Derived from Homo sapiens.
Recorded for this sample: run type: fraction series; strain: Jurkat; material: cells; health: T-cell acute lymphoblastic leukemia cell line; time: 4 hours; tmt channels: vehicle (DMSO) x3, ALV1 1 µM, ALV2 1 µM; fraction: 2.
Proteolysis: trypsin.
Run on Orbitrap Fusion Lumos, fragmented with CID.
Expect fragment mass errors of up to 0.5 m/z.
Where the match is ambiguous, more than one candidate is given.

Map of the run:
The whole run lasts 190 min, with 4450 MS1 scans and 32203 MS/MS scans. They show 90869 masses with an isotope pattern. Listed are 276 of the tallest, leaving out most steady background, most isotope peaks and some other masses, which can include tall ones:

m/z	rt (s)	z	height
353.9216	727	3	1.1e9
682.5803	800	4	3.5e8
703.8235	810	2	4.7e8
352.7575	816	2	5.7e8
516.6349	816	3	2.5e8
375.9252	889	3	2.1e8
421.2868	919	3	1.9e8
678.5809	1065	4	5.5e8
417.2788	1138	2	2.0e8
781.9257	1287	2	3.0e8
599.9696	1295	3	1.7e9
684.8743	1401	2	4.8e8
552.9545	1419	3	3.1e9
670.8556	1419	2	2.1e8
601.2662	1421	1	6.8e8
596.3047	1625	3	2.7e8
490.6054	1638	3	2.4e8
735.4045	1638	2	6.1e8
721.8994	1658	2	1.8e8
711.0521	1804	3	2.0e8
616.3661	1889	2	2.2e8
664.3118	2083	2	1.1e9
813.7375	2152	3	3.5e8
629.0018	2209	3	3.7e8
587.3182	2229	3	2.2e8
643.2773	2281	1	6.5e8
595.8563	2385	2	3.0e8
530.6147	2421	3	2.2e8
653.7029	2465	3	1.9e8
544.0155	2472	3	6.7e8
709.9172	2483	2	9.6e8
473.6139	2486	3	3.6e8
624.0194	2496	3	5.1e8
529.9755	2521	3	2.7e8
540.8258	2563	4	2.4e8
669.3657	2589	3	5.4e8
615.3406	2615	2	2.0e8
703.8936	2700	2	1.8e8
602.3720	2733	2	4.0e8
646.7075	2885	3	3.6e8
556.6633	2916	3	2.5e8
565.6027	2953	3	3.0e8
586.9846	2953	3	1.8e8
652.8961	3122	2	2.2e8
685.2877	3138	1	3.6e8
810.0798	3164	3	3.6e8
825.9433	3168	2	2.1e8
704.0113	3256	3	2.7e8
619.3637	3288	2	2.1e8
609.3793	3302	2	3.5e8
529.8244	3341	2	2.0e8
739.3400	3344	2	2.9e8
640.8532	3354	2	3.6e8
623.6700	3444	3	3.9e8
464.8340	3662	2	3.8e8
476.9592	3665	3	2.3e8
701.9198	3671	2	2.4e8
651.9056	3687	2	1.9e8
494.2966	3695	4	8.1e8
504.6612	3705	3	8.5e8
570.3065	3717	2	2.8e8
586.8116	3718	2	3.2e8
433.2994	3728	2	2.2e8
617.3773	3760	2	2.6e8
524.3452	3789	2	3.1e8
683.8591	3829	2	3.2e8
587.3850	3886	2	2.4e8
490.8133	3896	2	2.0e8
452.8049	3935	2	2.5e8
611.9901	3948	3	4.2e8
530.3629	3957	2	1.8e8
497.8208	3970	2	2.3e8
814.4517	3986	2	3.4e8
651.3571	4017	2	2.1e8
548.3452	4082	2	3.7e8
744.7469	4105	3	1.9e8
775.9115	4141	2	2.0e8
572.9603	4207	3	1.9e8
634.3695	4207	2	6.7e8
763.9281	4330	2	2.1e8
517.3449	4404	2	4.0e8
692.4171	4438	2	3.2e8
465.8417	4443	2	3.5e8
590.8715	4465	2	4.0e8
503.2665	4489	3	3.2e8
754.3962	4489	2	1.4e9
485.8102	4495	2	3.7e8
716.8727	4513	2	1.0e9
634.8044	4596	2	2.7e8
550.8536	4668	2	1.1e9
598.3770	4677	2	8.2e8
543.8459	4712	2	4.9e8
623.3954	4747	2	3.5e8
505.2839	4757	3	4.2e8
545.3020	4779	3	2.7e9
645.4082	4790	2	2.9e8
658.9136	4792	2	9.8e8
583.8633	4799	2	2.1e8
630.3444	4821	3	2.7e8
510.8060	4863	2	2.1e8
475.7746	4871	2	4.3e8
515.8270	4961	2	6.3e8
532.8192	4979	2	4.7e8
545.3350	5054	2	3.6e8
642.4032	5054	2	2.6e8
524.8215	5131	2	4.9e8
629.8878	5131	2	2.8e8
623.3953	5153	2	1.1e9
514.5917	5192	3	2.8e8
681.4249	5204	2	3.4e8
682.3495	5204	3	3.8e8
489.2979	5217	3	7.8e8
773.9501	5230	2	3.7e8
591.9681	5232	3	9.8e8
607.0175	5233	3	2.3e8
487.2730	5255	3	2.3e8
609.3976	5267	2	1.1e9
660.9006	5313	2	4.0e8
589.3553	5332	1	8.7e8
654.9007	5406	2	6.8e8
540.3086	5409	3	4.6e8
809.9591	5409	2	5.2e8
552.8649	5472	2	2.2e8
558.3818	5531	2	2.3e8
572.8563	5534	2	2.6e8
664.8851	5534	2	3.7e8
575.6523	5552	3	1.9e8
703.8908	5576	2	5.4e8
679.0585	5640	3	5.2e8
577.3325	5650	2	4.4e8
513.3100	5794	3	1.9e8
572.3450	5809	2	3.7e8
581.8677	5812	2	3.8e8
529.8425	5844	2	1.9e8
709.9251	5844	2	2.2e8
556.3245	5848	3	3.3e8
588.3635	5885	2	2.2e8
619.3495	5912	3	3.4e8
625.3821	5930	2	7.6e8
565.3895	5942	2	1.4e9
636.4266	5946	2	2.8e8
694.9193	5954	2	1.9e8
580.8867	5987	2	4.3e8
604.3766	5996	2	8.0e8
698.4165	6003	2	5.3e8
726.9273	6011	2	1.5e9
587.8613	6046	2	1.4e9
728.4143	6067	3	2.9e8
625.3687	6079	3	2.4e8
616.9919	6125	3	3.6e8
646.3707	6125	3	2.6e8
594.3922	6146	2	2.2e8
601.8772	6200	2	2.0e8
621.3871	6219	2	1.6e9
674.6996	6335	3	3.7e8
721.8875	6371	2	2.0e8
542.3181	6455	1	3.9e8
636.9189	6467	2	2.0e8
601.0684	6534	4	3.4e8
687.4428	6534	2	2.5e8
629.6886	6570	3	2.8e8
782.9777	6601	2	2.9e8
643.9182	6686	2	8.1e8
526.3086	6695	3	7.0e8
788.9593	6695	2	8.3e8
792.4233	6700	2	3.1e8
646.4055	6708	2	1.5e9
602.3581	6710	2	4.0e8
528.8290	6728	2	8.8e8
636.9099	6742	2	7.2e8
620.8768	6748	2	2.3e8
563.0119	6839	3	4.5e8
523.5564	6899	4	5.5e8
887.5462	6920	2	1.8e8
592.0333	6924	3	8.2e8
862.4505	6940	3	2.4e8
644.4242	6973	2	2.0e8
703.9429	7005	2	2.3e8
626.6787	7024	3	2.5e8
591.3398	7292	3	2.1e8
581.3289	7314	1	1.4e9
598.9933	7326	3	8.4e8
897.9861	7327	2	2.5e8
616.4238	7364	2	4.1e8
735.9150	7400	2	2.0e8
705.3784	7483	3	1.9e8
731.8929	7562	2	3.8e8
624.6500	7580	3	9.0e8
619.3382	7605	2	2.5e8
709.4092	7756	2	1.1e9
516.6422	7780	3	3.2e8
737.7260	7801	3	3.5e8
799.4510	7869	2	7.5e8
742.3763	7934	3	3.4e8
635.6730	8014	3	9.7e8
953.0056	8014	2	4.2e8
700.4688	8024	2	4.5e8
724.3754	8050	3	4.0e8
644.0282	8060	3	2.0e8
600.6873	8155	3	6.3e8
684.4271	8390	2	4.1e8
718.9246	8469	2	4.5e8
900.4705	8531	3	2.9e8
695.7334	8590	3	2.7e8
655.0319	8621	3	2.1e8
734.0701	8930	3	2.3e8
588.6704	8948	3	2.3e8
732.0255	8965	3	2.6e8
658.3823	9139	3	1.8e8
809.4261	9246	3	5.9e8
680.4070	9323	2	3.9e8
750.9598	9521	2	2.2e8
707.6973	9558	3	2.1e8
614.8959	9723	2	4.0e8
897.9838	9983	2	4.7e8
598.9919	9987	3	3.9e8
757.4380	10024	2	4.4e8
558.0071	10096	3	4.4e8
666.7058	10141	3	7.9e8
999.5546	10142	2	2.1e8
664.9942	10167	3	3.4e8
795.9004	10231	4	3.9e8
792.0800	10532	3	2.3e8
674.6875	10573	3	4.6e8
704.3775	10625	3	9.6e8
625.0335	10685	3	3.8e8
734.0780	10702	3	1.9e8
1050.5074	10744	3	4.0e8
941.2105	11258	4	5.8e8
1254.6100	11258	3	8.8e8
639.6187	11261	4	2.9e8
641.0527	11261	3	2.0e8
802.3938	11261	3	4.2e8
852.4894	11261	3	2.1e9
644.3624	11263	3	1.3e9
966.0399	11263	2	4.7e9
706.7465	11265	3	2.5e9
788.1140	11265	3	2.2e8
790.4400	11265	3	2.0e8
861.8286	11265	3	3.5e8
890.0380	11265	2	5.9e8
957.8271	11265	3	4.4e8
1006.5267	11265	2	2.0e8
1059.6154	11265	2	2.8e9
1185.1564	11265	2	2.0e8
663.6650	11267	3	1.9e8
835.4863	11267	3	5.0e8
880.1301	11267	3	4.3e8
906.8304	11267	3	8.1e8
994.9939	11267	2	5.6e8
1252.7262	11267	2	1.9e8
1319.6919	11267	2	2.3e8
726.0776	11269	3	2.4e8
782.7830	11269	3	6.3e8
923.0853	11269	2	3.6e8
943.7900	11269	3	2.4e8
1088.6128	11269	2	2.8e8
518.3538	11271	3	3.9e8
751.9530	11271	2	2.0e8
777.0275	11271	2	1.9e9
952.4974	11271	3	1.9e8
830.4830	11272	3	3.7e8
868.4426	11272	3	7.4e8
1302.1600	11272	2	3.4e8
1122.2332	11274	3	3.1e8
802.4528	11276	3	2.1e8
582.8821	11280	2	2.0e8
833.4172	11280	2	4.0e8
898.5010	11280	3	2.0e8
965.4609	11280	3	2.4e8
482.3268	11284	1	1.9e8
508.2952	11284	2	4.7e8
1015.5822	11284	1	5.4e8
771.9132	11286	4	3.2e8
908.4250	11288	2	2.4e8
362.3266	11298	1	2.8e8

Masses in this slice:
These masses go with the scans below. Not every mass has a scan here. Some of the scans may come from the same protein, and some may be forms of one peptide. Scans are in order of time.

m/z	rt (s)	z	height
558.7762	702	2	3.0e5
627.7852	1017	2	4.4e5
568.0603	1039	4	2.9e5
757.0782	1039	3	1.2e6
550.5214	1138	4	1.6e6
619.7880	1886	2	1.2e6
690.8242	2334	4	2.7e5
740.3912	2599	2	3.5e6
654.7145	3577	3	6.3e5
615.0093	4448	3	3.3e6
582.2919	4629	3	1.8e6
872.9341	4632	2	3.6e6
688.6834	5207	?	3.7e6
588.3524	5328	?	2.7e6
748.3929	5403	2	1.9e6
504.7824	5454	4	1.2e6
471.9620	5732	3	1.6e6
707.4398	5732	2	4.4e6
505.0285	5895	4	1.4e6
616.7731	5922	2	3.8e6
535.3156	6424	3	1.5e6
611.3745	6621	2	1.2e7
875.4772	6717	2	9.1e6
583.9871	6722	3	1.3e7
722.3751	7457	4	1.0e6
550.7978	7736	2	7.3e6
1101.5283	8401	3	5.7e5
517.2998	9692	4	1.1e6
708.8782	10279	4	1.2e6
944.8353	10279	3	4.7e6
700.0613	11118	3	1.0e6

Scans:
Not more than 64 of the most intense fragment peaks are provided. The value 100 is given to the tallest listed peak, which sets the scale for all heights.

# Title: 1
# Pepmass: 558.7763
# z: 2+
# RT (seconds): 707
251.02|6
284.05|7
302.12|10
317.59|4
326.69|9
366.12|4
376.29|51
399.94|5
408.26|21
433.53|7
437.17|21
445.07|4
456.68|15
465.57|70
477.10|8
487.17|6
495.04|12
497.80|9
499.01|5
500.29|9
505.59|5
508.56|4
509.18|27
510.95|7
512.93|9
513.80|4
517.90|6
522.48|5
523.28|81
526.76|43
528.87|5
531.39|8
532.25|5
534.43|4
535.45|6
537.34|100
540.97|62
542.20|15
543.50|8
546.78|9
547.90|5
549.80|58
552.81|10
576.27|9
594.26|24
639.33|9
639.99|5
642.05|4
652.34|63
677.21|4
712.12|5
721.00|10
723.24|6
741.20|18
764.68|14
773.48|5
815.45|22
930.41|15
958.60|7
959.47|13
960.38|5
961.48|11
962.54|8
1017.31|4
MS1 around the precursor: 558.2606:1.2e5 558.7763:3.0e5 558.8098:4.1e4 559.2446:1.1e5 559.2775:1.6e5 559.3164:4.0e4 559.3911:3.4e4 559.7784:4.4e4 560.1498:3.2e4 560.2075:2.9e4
Fragment annotation:
376.29: y1 +K[TMT6plex]
523.28: y2 +M[Oxidation]
652.34: y3 +E
815.45: y4 +Y
408.26: y4++
930.41: y5 +D
465.57: y5++
509.18: y6++ +S
302.12: b3 +VSD
594.26: b5 +YE
741.20: b6 +M[Oxidation]
456.68: y5-H2O++
284.05: b3-H2O
576.27: b5-H2O
723.24: b6-H2O
437.17: a4
549.80: precursor-H2O++
Sequence: VSDYEM[Oxidation]K[TMT6plex]
Estimated confidence: near certain, 99%
Source protein: Proliferating cell nuclear antigen (PCNA, P12004)

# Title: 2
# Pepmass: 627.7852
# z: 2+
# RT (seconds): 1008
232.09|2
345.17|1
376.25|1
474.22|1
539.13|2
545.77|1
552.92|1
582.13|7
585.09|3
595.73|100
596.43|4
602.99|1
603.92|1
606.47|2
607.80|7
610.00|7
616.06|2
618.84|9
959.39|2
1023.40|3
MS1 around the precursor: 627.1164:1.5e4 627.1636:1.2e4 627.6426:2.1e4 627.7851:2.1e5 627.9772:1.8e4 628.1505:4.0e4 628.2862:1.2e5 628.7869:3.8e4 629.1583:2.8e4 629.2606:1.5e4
Fragment annotation:
232.09: y2 +GR
345.17: b1 +[TMT6plex]-D
474.22: b2 +E
1023.40: b6
618.84: precursor-H2O++
Sequence: [TMT6plex]-DEM[Oxidation]WSEGR
Estimated confidence: very likely, 90%
Source protein: Isoform 2 of Periphilin-1 (PPHLN1, Q8NEY8-2)

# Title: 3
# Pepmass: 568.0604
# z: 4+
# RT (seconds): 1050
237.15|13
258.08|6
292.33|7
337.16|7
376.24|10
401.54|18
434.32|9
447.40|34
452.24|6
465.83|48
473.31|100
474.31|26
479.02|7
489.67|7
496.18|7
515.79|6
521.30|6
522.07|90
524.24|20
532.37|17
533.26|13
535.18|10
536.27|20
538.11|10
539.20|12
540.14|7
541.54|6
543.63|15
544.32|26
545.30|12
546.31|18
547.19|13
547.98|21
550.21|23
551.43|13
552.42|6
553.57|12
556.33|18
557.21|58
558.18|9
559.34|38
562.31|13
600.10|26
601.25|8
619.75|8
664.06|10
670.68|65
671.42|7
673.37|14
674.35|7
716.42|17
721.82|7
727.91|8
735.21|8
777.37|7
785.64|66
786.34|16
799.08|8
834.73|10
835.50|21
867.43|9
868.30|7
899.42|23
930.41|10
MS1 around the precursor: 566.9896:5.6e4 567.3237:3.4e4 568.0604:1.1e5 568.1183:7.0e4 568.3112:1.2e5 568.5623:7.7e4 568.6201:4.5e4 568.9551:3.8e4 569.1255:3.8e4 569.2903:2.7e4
Fragment annotation:
376.24: y1 +K[TMT6plex]
473.31: y2 +P
237.15: y2++
557.21: y7++
670.68: y9++ +PE
447.40: y9+++
735.21: y10++ +E
799.08: y11++ +Q
673.37: b4
930.41: b6 +QE
465.83: b6++
785.64: b11++
899.42: b13++ +VQ
474.31: y2 13C
674.35: b4 13C
Sequence: [TMT6plex]-ESVQQEPEREQVQPK[TMT6plex]
Estimated confidence: near certain, 99%
Source protein: Ubiquitin-conjugating enzyme E2 E2 (UBE2E2, Q96LR5)

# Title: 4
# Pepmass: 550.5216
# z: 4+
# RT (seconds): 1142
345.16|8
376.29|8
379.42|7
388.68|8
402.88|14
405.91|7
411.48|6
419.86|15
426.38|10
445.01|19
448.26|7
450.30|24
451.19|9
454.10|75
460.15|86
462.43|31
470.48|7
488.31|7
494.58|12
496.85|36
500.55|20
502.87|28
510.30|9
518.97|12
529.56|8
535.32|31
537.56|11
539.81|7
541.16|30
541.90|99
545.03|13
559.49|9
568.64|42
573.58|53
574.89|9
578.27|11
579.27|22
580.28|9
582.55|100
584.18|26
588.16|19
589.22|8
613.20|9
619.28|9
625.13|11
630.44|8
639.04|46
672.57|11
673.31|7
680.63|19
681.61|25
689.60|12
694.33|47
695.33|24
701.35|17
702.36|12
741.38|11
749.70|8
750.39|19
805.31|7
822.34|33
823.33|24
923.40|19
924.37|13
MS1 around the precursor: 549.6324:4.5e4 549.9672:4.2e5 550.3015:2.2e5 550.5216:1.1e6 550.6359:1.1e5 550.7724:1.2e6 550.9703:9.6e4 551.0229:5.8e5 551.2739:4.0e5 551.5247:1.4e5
Fragment annotation:
450.30: y3 +FQR
579.27: y4 +E
694.33: y5 +D
822.34: y6 +Q
923.40: y7 +T
462.43: y7++
518.97: y8++ +I
749.70: y12++
345.16: b1 +[TMT6plex]-D
701.35: b4 +ENI
419.86: b5++ +H
470.48: b6++ +T
582.55: b8++ +SH
639.04: b9++ +I
689.60: b10++ +T
460.15: b10+++
541.16: b12+++ +QD
805.31: y6-NH3
451.19: y3 13C
580.28: y4 13C
695.33: y5 13C
924.37: y7 13C
Sequence: [TMT6plex]-DENIHTSHITQDEFQR
Estimated confidence: near certain, 99%
Source protein: Centromere protein C (CENPC, Q03188)

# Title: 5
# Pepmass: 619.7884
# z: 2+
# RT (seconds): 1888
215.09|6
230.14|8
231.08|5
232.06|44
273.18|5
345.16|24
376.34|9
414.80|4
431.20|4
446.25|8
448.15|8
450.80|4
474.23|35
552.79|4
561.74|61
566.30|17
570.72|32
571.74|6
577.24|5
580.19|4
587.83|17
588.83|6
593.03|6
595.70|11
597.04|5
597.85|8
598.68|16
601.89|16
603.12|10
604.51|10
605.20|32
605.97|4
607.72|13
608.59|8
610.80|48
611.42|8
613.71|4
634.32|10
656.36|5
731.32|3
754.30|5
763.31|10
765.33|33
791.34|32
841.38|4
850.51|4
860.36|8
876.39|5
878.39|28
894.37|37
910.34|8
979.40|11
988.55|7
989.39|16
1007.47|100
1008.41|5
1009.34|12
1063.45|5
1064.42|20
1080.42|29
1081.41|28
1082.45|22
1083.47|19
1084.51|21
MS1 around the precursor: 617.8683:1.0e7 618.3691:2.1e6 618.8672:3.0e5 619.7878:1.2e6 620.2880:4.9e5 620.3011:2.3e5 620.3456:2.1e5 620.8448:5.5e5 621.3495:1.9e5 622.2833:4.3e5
Relative to scan 2, the neutral mass is about 15.99 Da lighter. The peaks in common include that scan's b1, b2 and y2. Shifted by that mass: scan 2's b6 to 1007.47.
Fragment annotation:
232.06: y2 +GR
634.32: y5 +WSE
765.33: y6 +M
894.37: y7 +E
345.16: b1 +[TMT6plex]-D
474.23: b2 +E
605.20: b3 +M
791.34: b4 +W
878.39: b5 +S
1007.47: b6 +E
1064.42: b7 +G
215.09: y2-NH3
431.20: y4-NH3
876.39: y7-H2O
860.36: b5-H2O
989.39: b6-H2O
446.25: a2
577.24: a3
763.31: a4
979.40: a6
610.80: precursor-H2O++
1008.41: b6 13C
Sequence: [TMT6plex]-DEMWSEGR
Estimated confidence: near certain, 99%
Source protein: Isoform 2 of Periphilin-1 (PPHLN1, Q8NEY8-2)

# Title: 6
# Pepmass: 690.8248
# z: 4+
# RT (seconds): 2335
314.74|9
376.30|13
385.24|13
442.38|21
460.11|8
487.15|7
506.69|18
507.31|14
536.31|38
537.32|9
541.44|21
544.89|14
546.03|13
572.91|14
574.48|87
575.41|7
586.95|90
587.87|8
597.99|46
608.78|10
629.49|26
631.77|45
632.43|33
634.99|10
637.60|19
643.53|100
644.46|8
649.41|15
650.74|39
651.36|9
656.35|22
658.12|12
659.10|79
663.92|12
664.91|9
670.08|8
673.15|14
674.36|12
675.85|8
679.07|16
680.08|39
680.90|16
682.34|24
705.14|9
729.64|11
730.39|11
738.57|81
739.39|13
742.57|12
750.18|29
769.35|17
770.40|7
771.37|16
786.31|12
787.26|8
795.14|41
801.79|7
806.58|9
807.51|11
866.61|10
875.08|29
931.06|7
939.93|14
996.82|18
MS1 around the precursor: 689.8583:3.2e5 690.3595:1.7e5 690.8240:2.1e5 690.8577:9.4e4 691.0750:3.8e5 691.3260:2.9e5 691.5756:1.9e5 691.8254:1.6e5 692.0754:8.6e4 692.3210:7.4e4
Fragment annotation:
376.30: y1 +K[TMT6plex]
536.31: y2 +C[Carbamidomethyl]
649.41: y3 +I
786.31: y4 +H
574.48: y8++
631.77: y9++ +N[Deamidated]
738.57: y11++ +VN
795.14: y12++ +L
875.08: y13++ +C[Carbamidomethyl]
996.82: y15++ +NE
656.35: b3 +[TMT6plex]-EC[Carbamidomethyl]H
769.35: b4 +I
385.24: b4++
442.38: b5++ +N
586.95: b7++ +EC[Carbamidomethyl]
643.53: b8++ +L
750.18: b10++ +VN
807.51: b11++ +N[Deamidated]
537.32: y2 13C
770.40: b4 13C
Sequence: [TMT6plex]-EC[Carbamidomethyl]HINEC[Carbamidomethyl]LVNN[Deamidated]GGC[Carbamidomethyl]SHIC[Carbamidomethyl]K[TMT6plex]
Estimated confidence: very likely, 90%
Not ruled out: [TMT6plex]-EC[Carbamidomethyl]HINEC[Carbamidomethyl]LVN[Deamidated]NGGC[Carbamidomethyl]SHIC[Carbamidomethyl]K[TMT6plex] (long shot, 10%)
The site of the modification is ambiguous.
Source protein: Very low-density lipoprotein receptor (VLDLR, P98155)

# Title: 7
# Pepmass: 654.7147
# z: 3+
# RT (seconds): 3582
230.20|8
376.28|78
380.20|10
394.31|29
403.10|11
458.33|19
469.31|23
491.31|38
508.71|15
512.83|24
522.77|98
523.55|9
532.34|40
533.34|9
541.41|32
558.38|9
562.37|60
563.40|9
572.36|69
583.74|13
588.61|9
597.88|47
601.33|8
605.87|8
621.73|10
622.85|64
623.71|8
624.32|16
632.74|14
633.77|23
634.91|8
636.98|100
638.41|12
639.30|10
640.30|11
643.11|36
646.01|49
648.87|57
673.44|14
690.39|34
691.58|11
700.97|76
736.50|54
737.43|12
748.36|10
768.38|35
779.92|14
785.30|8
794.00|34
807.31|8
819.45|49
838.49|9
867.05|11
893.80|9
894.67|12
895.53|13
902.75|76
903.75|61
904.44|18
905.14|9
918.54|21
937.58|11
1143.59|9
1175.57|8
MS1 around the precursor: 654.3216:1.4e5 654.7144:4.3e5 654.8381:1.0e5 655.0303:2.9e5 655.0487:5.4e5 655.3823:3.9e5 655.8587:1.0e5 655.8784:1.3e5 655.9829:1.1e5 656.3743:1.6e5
Fragment annotation:
376.28: y1 +K[TMT6plex]
562.37: y2 +W
690.39: y3 +Q
819.45: y4 +E
918.54: y5 +V
1175.57: y7 +QE
588.61: y7++
394.31: b3++ +[TMT6plex]-K[TMT6plex]AE
458.33: b4++ +Q
522.77: b5++ +E
1143.59: b6 +V
572.36: b6++
636.98: b7++ +E
700.97: b8++ +Q
794.00: b9++ +W
673.44: y3-NH3
648.87: precursor-H2O+++
563.40: y2 13C
691.58: y3 13C
Sequence: [TMT6plex]-K[TMT6plex]AEQEVEQWK[TMT6plex]
Estimated confidence: near certain, 99%
Source protein: Formin-like protein 1 (FMNL1, O95466)

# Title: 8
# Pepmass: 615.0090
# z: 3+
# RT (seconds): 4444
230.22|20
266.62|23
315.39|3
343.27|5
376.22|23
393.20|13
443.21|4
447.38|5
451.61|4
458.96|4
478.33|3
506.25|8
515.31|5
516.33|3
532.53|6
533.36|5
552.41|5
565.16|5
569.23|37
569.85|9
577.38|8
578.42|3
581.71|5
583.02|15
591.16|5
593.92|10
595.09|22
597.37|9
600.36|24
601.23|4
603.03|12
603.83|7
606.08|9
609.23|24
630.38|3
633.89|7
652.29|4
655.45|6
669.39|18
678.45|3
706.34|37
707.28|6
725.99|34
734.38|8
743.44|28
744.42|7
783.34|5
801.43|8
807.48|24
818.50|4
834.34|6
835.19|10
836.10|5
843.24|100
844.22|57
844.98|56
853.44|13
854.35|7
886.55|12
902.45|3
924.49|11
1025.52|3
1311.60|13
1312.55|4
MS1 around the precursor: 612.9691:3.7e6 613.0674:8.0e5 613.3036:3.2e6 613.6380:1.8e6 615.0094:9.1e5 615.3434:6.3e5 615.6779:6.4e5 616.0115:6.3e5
Fragment annotation:
376.22: y1 +K[TMT6plex]
266.62: y2++ +R
818.50: y5 +GND
569.23: y8++ +FAT
633.89: y9++ +E
669.39: y10++ +A
725.99: y11++ +L
393.20: b1 +[TMT6plex]-Y
506.25: b2 +L
577.38: b3 +A
706.34: b4 +E
853.44: b5 +F
924.49: b6 +A
1025.52: b7 +T
1311.60: b10 +GND
734.38: b11++ +R
515.31: y2-NH3
630.38: y3-NH3
743.44: y4-H2O
801.43: y5-NH3
902.45: y6-NH3
478.33: a2
609.23: precursor-H2O+++
578.42: b3 13C
707.28: b4 13C
854.35: b5 13C
1312.55: b10 13C
Sequence: [TMT6plex]-YLAEFATGNDRK[TMT6plex]
Estimated confidence: near certain, 99%
Source protein: 14-3-3 protein epsilon (YWHAE, P62258)

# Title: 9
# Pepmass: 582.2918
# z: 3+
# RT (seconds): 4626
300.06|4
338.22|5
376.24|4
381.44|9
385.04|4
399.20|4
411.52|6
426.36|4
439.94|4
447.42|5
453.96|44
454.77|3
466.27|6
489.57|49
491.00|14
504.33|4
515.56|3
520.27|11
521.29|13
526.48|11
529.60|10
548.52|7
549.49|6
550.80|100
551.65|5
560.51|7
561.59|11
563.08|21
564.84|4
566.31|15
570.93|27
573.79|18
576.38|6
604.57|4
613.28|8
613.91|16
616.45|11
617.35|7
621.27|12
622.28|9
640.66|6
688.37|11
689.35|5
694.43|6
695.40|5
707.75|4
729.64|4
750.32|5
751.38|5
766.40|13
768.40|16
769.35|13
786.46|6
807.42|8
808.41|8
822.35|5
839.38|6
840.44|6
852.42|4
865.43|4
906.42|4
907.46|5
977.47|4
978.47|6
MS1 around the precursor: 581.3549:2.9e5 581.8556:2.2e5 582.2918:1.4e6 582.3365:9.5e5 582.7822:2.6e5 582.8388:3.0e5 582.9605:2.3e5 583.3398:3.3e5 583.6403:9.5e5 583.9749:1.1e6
Fragment annotation:
338.22: y2 +YR
466.27: y3 +Q
694.43: y5 +DL
529.60: y8++ +YEA
688.37: b4
491.00: b6++ +YE
526.48: b7++ +A
520.27: y8-H2O++
689.35: b4 13C
Sequence: [TMT6plex]-EDTIYEADLQYR
Estimated confidence: very likely, 90%
Source protein: Integrin alpha-1 (ITGA1, P56199)

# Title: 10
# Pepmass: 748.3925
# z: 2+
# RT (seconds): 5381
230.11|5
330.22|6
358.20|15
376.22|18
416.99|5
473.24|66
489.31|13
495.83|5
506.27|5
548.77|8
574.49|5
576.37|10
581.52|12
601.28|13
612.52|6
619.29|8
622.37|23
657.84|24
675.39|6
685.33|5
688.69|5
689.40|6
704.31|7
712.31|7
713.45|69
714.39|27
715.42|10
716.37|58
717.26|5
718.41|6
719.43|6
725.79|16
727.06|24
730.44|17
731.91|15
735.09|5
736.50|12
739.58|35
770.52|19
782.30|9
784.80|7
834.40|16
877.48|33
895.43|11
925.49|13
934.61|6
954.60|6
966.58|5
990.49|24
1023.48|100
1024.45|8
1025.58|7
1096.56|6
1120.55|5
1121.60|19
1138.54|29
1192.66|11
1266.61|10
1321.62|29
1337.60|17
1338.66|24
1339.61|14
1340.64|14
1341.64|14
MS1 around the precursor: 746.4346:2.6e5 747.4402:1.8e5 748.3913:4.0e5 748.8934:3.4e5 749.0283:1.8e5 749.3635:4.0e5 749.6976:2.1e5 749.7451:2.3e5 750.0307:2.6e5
Fragment annotation:
506.27: y4
619.29: y5 +L
782.30: y6 +Y
895.43: y7 +L
966.58: y8 +A
1023.48: y9 +G
1138.54: y10 +D
358.20: b1 +[TMT6plex]-Q
473.24: b2 +D
601.28: b4 +GA
714.39: b5 +L
877.48: b6 +Y
990.49: b7 +L
1121.60: b8 +M
1192.66: b9 +A
1321.62: b10 +E
1120.55: y10-H2O
330.22: a1
739.58: precursor-H2O++
715.42: b5 13C
1024.45: y9 13C
Sequence: [TMT6plex]-QDGALYLMAER
Estimated confidence: near certain, 99%
Source protein: General transcription factor IIH subunit 1 (GTF2H1, P32780)

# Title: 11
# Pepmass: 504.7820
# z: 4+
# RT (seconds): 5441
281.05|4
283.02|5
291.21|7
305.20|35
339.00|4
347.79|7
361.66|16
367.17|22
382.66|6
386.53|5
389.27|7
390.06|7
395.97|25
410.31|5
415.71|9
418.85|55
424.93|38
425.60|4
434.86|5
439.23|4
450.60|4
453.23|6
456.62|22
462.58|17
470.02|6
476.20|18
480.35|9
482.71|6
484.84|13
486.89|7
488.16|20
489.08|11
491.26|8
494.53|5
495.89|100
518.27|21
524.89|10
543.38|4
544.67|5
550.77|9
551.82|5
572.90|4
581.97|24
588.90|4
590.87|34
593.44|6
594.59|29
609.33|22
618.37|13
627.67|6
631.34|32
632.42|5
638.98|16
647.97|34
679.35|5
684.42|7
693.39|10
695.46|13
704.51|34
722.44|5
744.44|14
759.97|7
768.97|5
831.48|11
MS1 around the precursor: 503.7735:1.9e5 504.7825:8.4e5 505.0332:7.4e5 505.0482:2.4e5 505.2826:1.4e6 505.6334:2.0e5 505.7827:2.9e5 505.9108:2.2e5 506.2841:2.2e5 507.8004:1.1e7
Fragment annotation:
389.27: y3 +TLR
518.27: y4 +E
631.34: y5 +I
744.44: y6 +I
831.48: y7 +S
484.84: y8++ +H
590.87: y10++ +PD
647.97: y11++ +N
704.51: y12++ +I
768.97: y13++ +E
550.77: y14+++ +L
367.17: b1 +[TMT6plex]-H
480.35: b2 +L
609.33: b3 +E
305.20: b3++
722.44: b4 +I
361.66: b4++
418.85: b5++ +N
524.89: b7++ +PD
593.44: b8++ +H
424.93: b9+++ +S
693.39: b10++ +I
581.97: y10-H2O++
638.98: y11-H2O++
695.46: y12-H2O++
632.42: y5 13C
Sequence: [TMT6plex]-HLEINPDHSIIETLR
Estimated confidence: near certain, 99%
Source protein: Heat shock protein HSP 90-alpha (HSP90AA1, P07900)

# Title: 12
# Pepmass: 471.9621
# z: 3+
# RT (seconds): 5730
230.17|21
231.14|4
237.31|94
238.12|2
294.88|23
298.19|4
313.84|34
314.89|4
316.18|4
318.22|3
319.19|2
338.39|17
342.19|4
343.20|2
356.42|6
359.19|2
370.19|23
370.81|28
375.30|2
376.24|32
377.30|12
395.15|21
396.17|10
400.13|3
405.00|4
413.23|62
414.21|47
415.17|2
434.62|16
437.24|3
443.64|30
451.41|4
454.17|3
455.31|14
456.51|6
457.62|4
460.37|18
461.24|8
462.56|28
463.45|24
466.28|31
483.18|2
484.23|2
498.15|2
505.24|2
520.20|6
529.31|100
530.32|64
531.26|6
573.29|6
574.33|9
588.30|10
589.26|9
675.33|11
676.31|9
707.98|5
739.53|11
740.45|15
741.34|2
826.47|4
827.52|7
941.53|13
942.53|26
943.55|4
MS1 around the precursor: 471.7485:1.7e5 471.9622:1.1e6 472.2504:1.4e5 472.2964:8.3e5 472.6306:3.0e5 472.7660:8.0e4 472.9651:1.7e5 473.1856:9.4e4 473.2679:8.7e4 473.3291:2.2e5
Fragment annotation:
376.24: y1 +K[TMT6plex]
237.31: y2++ +P
588.30: y3 +D
294.88: y3++
675.33: y4 +S
338.39: y4++
395.15: y5++ +L
443.64: y6++ +P
529.31: b3 +[TMT6plex]-SLV
313.84: b4++ +P
739.53: b5 +L
370.19: b5++
826.47: b6 +S
941.53: b7 +D
359.19: y1-NH3
455.31: y2-H2O
466.28: precursor-H2O+++
Sequence: [TMT6plex]-SLVPLSDPK[TMT6plex]
Estimated confidence: near certain, 99%
Source protein: Galactokinase (GALK1, P51570)

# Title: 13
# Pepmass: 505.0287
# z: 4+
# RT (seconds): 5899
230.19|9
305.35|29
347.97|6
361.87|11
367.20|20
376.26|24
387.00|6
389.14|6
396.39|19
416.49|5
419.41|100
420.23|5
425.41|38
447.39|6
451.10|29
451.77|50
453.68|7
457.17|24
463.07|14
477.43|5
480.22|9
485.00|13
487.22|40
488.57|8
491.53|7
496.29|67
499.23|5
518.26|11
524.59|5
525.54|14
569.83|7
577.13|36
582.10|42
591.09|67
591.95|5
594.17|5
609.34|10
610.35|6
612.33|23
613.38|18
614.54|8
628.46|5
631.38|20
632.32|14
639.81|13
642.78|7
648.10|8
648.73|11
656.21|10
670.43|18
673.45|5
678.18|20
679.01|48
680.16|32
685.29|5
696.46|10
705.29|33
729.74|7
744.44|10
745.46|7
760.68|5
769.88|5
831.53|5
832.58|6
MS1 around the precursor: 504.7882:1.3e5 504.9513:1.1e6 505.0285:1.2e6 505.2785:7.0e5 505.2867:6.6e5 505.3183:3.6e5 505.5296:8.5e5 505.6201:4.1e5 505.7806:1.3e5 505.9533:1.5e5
Compared with scan 11, the neutral mass is about 0.99 Da heavier. The peaks in common include that scan's b9+++, y3, y4, y5, y6, y7, y8++ and y10++.
Fragment annotation:
389.14: y3 +TLR
518.26: y4 +E
631.38: y5 +I
744.44: y6 +I
831.53: y7 +S
416.49: y7++
485.00: y8++ +H
591.09: y10++ +PD
648.73: y11++ +N[Deamidated]
705.29: y12++ +I
367.20: b1 +[TMT6plex]-H
480.22: b2 +L
609.34: b3 +E
305.35: b3++
419.41: b5++ +IN[Deamidated]
525.54: b7++ +PD
396.39: b8+++ +H
425.41: b9+++ +S
463.07: b10+++ +I
361.87: b4++ or y9+++
Sequence: [TMT6plex]-HLEIN[Deamidated]PDHSIIETLR
Estimated confidence: very likely, 95%
Source protein: Heat shock protein HSP 90-alpha (HSP90AA1, P07900)

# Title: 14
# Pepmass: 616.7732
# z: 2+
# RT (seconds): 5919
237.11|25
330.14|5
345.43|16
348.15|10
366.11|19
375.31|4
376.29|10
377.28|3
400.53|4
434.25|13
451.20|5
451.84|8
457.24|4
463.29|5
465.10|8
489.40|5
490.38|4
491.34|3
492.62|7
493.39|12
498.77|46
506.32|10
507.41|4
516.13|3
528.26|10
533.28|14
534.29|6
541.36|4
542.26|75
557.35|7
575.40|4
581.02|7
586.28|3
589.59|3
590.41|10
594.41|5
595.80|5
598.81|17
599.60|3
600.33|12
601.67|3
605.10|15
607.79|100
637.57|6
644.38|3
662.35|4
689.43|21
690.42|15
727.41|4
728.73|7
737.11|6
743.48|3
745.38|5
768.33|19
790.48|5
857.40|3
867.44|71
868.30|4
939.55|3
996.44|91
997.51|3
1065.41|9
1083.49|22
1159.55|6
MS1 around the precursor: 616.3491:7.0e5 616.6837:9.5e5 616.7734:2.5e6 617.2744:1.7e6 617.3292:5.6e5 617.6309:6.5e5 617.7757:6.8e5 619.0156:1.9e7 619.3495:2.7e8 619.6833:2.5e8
Fragment annotation:
237.11: y2 +SM
366.11: y3 +E
465.10: y4 +V
768.33: b4
867.44: b5 +V
996.44: b6 +E
1083.49: b7 +S
348.15: y3-H2O
1065.41: b7-H2O
607.79: precursor-H2O++
868.30: b5 13C
997.51: b6 13C
Sequence: [TMT6plex]-YDEMVESM
Estimated confidence: near certain, 99%
Source protein: 14-3-3 protein epsilon (YWHAE, P62258)

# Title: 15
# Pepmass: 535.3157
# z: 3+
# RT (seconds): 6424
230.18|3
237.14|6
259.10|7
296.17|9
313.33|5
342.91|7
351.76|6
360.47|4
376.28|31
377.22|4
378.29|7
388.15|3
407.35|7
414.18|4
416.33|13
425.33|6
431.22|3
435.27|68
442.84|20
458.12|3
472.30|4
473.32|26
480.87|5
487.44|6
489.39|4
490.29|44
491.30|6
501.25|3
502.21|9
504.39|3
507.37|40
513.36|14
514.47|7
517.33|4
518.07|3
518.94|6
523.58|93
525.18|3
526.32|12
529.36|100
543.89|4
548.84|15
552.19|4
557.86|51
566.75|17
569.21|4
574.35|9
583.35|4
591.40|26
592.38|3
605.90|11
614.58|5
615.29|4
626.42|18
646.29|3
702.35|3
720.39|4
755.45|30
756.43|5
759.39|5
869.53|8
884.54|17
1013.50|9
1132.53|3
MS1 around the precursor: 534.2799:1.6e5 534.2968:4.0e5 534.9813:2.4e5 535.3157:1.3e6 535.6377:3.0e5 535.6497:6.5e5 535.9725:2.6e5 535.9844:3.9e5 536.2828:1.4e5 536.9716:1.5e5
Fragment annotation:
376.28: y1 +K[TMT6plex]
490.29: y2 +N
591.40: y3 +T
296.17: y3++
720.39: y4 +E
425.33: y5++ +E
414.18: b2 +[TMT6plex]-LA
513.36: b3 +V
626.42: b4 +L
755.45: b5 +E
378.29: b5++
884.54: b6 +E
442.84: b6++
1013.50: b7 +E
507.37: b7++
557.86: b8++ +T
472.30: y2-H2O
473.32: y2-NH3
574.35: y3-NH3
702.35: y4-H2O
416.33: y5-H2O++
548.84: b8-H2O++
605.90: b9-H2O++
529.36: precursor-H2O+++
377.22: y1 13C
491.30: y2 13C
592.38: y3 13C
756.43: b5 13C
Sequence: [TMT6plex]-LAVLEEETNK[TMT6plex]
Estimated confidence: near certain, 99%
Source protein: TNF receptor-associated factor 5 (TRAF5, O00463)

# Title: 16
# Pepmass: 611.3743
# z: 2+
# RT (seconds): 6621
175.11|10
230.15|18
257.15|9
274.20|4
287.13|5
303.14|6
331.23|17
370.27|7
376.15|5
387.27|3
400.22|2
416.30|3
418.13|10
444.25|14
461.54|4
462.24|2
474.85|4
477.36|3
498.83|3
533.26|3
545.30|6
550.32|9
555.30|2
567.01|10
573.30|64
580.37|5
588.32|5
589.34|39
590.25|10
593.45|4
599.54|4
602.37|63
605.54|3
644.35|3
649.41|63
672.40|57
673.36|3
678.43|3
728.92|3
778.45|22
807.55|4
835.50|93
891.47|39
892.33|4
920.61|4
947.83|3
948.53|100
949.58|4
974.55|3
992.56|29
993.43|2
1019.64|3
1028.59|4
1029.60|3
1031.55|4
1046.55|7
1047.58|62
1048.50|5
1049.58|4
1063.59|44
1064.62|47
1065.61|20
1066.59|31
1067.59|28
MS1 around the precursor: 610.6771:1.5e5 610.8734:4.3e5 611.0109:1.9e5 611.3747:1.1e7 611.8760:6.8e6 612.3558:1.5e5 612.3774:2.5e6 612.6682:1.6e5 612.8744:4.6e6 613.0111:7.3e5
Fragment annotation:
175.11: y1 +R
274.20: y2 +V
387.27: y3 +L
550.32: y4 +Y
649.41: y5 +V
778.45: y6 +E
891.47: y7 +L
331.23: b1 +[TMT6plex]-T
444.25: b2 +L
573.30: b3 +E
672.40: b4 +V
835.50: b5 +Y
948.53: b6 +L
1047.58: b7 +V
257.15: y2-NH3
370.27: y3-NH3
533.26: y4-NH3
555.30: b3-H2O
303.14: a1
416.30: a2
545.30: a3
1019.64: a7
602.37: precursor-H2O++
673.36: b4 13C
892.33: y7 13C
949.58: b6 13C
1048.50: b7 13C
Sequence: [TMT6plex]-TLEVYLVR
Estimated confidence: near certain, 99%
Source protein: Ubiquitin carboxyl-terminal hydrolase 15 (USP15, Q9Y4E8)

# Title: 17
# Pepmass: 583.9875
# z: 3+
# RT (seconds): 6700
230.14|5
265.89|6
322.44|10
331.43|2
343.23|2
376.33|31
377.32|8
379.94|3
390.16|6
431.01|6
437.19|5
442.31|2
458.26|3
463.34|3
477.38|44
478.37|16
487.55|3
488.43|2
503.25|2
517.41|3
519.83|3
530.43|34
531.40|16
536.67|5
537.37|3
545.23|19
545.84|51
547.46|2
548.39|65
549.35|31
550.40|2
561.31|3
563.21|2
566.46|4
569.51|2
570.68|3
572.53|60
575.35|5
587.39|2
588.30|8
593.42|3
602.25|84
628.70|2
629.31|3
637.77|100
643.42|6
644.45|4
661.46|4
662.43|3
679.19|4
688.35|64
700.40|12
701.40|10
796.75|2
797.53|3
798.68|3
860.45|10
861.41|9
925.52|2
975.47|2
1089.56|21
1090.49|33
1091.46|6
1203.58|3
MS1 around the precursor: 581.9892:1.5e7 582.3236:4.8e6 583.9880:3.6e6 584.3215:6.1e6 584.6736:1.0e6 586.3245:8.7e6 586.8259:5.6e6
Fragment annotation:
376.33: y1 +K[TMT6plex]
477.38: y2 +T
548.39: y3 +A
661.46: y4 +I
343.23: b1 +[TMT6plex]-L
458.26: b2 +D
587.39: b3 +E
700.40: b4 +L
860.45: b5 +C[Carbamidomethyl]
1089.56: b7 +ND
545.23: b7++
602.25: b8++ +I
637.77: b9++ +A
643.42: y4-H2O
322.44: y4-H2O++
377.32: y1 13C
478.37: y2 13C
549.35: y3 13C
Sequence: [TMT6plex]-LDELC[Carbamidomethyl]NDIATK[TMT6plex]
Estimated confidence: near certain, 99%
Source protein: Bromodomain-containing protein 8 (BRD8, Q9H0E9)

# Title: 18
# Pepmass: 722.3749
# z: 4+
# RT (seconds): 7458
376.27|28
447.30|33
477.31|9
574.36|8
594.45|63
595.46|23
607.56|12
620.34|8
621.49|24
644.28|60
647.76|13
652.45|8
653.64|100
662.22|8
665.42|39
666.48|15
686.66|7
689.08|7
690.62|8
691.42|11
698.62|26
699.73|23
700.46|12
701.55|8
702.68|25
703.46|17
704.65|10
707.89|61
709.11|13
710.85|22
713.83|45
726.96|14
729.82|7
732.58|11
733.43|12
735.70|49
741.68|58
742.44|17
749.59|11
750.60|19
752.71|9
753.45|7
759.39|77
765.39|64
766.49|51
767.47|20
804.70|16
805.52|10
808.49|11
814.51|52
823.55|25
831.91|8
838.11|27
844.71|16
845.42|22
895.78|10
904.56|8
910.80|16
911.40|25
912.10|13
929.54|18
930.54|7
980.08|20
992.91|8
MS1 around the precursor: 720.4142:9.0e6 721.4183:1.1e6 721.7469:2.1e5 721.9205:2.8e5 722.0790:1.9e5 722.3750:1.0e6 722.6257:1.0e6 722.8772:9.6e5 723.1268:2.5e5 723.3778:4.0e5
Fragment annotation:
376.27: y1 +K[TMT6plex]
447.30: y2 +A
594.45: y3 +F
665.42: y4 +A
766.49: y5 +T
929.54: y6 +Y
713.83: y12++
823.55: y14++ +YG
620.34: b3 +[TMT6plex]-YNL
733.43: b4 +I
621.49: b9++
653.64: b17+++
707.89: b18+++ +Y
765.39: b20+++ +TA
741.68: b19+++ or y13++
595.46: y3 13C
666.48: y4 13C
767.47: y5 13C
930.54: y6 13C
Sequence: [TMT6plex]-YNLIAVSNHYGGMGGGHYTAFAK[TMT6plex]
Estimated confidence: near certain, 99%
Source protein: Ubiquitin carboxyl-terminal hydrolase 15 (USP15, Q9Y4E8)

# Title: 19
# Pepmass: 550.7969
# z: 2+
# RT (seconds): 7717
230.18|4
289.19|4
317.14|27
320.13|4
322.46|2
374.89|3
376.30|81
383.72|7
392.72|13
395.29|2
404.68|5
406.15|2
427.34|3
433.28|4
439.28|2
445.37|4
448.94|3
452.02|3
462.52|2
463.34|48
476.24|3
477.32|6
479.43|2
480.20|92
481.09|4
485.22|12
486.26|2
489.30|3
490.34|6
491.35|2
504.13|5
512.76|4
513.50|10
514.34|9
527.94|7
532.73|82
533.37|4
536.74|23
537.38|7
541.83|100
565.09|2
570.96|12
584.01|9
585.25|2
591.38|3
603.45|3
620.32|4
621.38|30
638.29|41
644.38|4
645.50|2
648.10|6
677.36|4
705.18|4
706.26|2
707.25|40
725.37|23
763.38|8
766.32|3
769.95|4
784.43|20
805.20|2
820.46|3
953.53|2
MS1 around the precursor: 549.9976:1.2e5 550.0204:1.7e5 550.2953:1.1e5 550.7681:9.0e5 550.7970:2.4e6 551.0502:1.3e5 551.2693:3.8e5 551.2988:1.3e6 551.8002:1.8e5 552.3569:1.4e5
Fragment annotation: no ion series assigned
Sequence: no confident match

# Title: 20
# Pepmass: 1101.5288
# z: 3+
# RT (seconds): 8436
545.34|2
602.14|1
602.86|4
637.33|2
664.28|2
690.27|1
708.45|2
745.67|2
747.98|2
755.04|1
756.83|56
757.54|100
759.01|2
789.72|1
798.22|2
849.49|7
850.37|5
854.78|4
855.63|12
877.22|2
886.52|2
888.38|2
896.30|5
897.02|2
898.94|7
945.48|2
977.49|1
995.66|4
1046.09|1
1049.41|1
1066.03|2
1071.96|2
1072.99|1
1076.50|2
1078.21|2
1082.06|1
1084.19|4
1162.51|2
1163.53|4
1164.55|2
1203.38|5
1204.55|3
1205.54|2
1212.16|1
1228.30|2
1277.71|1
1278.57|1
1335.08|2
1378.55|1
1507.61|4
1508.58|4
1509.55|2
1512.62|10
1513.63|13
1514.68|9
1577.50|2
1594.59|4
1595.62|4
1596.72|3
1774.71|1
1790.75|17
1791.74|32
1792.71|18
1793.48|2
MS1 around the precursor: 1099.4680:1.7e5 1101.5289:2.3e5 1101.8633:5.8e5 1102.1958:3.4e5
Fragment annotation:
849.49: y5
1203.38: y8 +PEQ
708.45: y10++ +PD
1512.62: y11 +P
756.83: y11++
854.78: y13++ +PV
545.34: b3 +[TMT6plex]-DIS
1049.41: b7
1162.51: b8 +I
1378.55: b10 +DT
1507.61: b11 +E
1594.59: b12 +S
1790.75: b14 +PV
896.30: b14++
1163.53: b19++
850.37: y5 13C
1204.55: y8 13C
1508.58: b11 13C
1595.62: b12 13C
Sequence: [TMT6plex]-DISPEDYIDTESPVPPDPEQPDC[Carbamidomethyl]TK[TMT6plex]
Estimated confidence: near certain, 99%
Source protein: Tetratricopeptide repeat protein 17 (TTC17, Q96AE7)

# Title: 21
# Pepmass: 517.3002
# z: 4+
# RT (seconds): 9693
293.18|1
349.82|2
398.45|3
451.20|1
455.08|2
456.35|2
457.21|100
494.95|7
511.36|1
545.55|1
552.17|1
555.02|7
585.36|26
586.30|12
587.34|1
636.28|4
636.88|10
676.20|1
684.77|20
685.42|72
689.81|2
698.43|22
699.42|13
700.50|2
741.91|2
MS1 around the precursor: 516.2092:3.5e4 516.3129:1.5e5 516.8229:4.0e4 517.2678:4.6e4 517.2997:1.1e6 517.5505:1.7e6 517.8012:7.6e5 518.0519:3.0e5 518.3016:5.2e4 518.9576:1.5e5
Fragment annotation:
555.02: y9++
636.28: y10++ +Y
684.77: y11++ +P
457.21: y11+++
494.95: y12+++ +L
585.36: b3 +[TMT6plex]-ILE
698.43: b4 +L
398.45: b5++ +P
586.30: b3 13C
Sequence: [TMT6plex]-ILELPYSIHAFQHLR
Estimated confidence: near certain, 99%
Source protein: Tetratricopeptide repeat protein 17 (TTC17, Q96AE7)

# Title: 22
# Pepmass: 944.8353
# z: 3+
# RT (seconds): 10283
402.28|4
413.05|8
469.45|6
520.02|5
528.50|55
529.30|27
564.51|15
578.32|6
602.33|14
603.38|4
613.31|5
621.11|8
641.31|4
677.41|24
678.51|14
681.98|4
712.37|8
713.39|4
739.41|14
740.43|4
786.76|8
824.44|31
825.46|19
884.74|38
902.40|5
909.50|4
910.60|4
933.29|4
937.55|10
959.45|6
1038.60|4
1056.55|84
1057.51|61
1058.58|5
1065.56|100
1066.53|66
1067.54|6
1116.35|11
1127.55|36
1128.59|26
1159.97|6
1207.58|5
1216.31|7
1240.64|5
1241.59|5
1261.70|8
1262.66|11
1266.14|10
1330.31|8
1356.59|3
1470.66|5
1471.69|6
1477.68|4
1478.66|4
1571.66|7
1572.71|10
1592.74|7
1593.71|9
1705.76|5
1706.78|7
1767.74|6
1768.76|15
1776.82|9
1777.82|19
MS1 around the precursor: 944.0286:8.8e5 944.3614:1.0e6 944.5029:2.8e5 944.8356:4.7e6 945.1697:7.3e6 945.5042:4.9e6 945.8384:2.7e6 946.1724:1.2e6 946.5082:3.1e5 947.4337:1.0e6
Fragment annotation:
402.28: y3 +VQR
602.33: y5 +SI
739.41: y6 +H
902.40: y7 +Y
959.45: y8 +G
1056.55: y9 +P
1127.55: y10 +A
564.51: y10++
1240.64: y11 +I
621.11: y11++
1470.66: y13 +DD
1571.66: y14 +T
1767.74: y16 +PV
884.74: y16++
578.32: b3 +[TMT6plex]-YAN
677.41: b4 +V
824.44: b5 +F
937.55: b6 +L
1065.56: b7 +Q
1261.70: b9 +PV
1477.68: b11 +TD
1592.74: b12 +D
1705.76: b13 +I
1776.82: b14 +A
1116.35: b18++
1216.31: b20++ +SI
1266.14: b21++ +V
909.50: a6
603.38: y5 13C
740.43: y6 13C
825.46: b5 13C
1057.51: y9 13C
1066.53: b7 13C
1128.59: y10 13C
1478.66: b11 13C
Sequence: [TMT6plex]-YANVFLQPVTDDIAPGYHSIVQR
Estimated confidence: near certain, 99%
Source protein: Bromodomain-containing protein 8 (BRD8, Q9H0E9)

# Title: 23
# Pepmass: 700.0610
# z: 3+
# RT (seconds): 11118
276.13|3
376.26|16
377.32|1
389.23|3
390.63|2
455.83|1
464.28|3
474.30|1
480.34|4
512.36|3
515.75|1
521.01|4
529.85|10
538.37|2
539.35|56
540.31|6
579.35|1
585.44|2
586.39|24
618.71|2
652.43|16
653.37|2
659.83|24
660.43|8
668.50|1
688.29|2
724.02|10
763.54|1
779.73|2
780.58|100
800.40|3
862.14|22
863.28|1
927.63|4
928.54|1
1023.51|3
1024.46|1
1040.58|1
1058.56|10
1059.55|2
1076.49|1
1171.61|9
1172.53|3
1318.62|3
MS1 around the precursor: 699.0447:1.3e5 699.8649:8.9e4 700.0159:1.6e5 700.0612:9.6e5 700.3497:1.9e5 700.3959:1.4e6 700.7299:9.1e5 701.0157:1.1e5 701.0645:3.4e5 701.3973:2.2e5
Fragment annotation:
376.26: y1 +K[TMT6plex]
539.35: y2 +Y
652.43: y3 +L
927.63: y5 +FQ
464.28: y5++
480.34: b6++
1058.56: b7 +V
529.85: b7++
1171.61: b8 +L
586.39: b8++
1318.62: b9 +F
659.83: b9++
724.02: b10++ +Q
862.14: b12++ +LY
780.58: y4 or b11++
540.31: y2 13C
653.37: y3 13C
928.54: y5 13C
1059.55: b7 13C
1172.53: b8 13C
Sequence: [TMT6plex]-M[Oxidation]LQEDPVLFQLYK[TMT6plex]
Estimated confidence: near certain, 99%
Source protein: General transcription factor IIH subunit 1 (GTF2H1, P32780)

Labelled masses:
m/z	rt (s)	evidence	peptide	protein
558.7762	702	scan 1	VSDYEM[Oxidation]K[TMT6plex]	PCNA
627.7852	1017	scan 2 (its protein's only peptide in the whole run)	[TMT6plex]-DEM[Oxidation]WSEGR	PPHLN1 (rests on one peptide)
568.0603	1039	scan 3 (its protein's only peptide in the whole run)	[TMT6plex]-ESVQQEPEREQVQPK[TMT6plex]	UBE2E2 (rests on one peptide)
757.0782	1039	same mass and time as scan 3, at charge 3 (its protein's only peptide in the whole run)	[TMT6plex]-ESVQQEPEREQVQPK[TMT6plex]	UBE2E2 (rests on one peptide)
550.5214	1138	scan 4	[TMT6plex]-DENIHTSHITQDEFQR	CENPC
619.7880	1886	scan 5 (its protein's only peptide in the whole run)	[TMT6plex]-DEMWSEGR	PPHLN1 (rests on one peptide)
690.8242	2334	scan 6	[TMT6plex]-EC[Carbamidomethyl]HINEC[Carbamidomethyl]LVNN[Deamidated]GGC[Carbamidomethyl]SHIC[Carbamidomethyl]K[TMT6plex] (site uncertain)	VLDLR
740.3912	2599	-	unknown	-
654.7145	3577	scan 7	[TMT6plex]-K[TMT6plex]AEQEVEQWK[TMT6plex]	FMNL1
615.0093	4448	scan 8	[TMT6plex]-YLAEFATGNDRK[TMT6plex]	YWHAE
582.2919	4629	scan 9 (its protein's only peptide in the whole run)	[TMT6plex]-EDTIYEADLQYR	ITGA1 (rests on one peptide)
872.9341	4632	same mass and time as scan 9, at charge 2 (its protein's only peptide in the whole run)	[TMT6plex]-EDTIYEADLQYR	ITGA1 (rests on one peptide)
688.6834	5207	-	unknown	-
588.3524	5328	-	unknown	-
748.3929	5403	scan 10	[TMT6plex]-QDGALYLMAER	GTF2H1
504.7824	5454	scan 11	[TMT6plex]-HLEINPDHSIIETLR	HSP90AA1
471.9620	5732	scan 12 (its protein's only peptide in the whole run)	[TMT6plex]-SLVPLSDPK[TMT6plex]	GALK1 (rests on one peptide)
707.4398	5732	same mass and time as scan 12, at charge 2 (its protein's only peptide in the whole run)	[TMT6plex]-SLVPLSDPK[TMT6plex]	GALK1 (rests on one peptide)
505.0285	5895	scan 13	[TMT6plex]-HLEIN[Deamidated]PDHSIIETLR	HSP90AA1
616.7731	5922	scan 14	[TMT6plex]-YDEMVESM	YWHAE
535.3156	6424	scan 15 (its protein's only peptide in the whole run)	[TMT6plex]-LAVLEEETNK[TMT6plex]	TRAF5 (rests on one peptide)
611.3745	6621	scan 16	[TMT6plex]-TLEVYLVR	USP15
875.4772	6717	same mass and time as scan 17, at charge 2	[TMT6plex]-LDELC[Carbamidomethyl]NDIATK[TMT6plex]	BRD8
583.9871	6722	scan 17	[TMT6plex]-LDELC[Carbamidomethyl]NDIATK[TMT6plex]	BRD8
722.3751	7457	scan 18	[TMT6plex]-YNLIAVSNHYGGMGGGHYTAFAK[TMT6plex]	USP15
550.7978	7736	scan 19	unknown	-
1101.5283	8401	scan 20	[TMT6plex]-DISPEDYIDTESPVPPDPEQPDC[Carbamidomethyl]TK[TMT6plex]	TTC17
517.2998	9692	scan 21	[TMT6plex]-ILELPYSIHAFQHLR	TTC17
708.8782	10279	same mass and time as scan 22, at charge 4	[TMT6plex]-YANVFLQPVTDDIAPGYHSIVQR	BRD8
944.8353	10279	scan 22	[TMT6plex]-YANVFLQPVTDDIAPGYHSIVQR	BRD8
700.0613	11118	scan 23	[TMT6plex]-M[Oxidation]LQEDPVLFQLYK[TMT6plex]	GTF2H1

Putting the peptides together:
- Scans 8 and 14: 2 peptides of 14-3-3 protein epsilon (YWHAE, P62258). These scans cover residues 20-27 and 131-142 of its 255 residues.
- Scans 10 and 23: 2 peptides of General transcription factor IIH subunit 1 (GTF2H1, P32780). These scans cover residues 20-30 and 117-129 of its 548 residues.
- Scans 16 and 18: 2 peptides of Ubiquitin carboxyl-terminal hydrolase 15 (USP15, Q9Y4E8). These scans cover residues 475-482 and 875-897 of its 981 residues.
- Scans 17 and 22: 2 peptides of Bromodomain-containing protein 8 (BRD8, Q9H0E9). These scans cover residues 138-148 and 728-750 of its 1235 residues.
- Scans 20 and 21: 2 peptides of Tetratricopeptide repeat protein 17 (TTC17, Q96AE7). These scans cover residues 138-177 of its 1141 residues.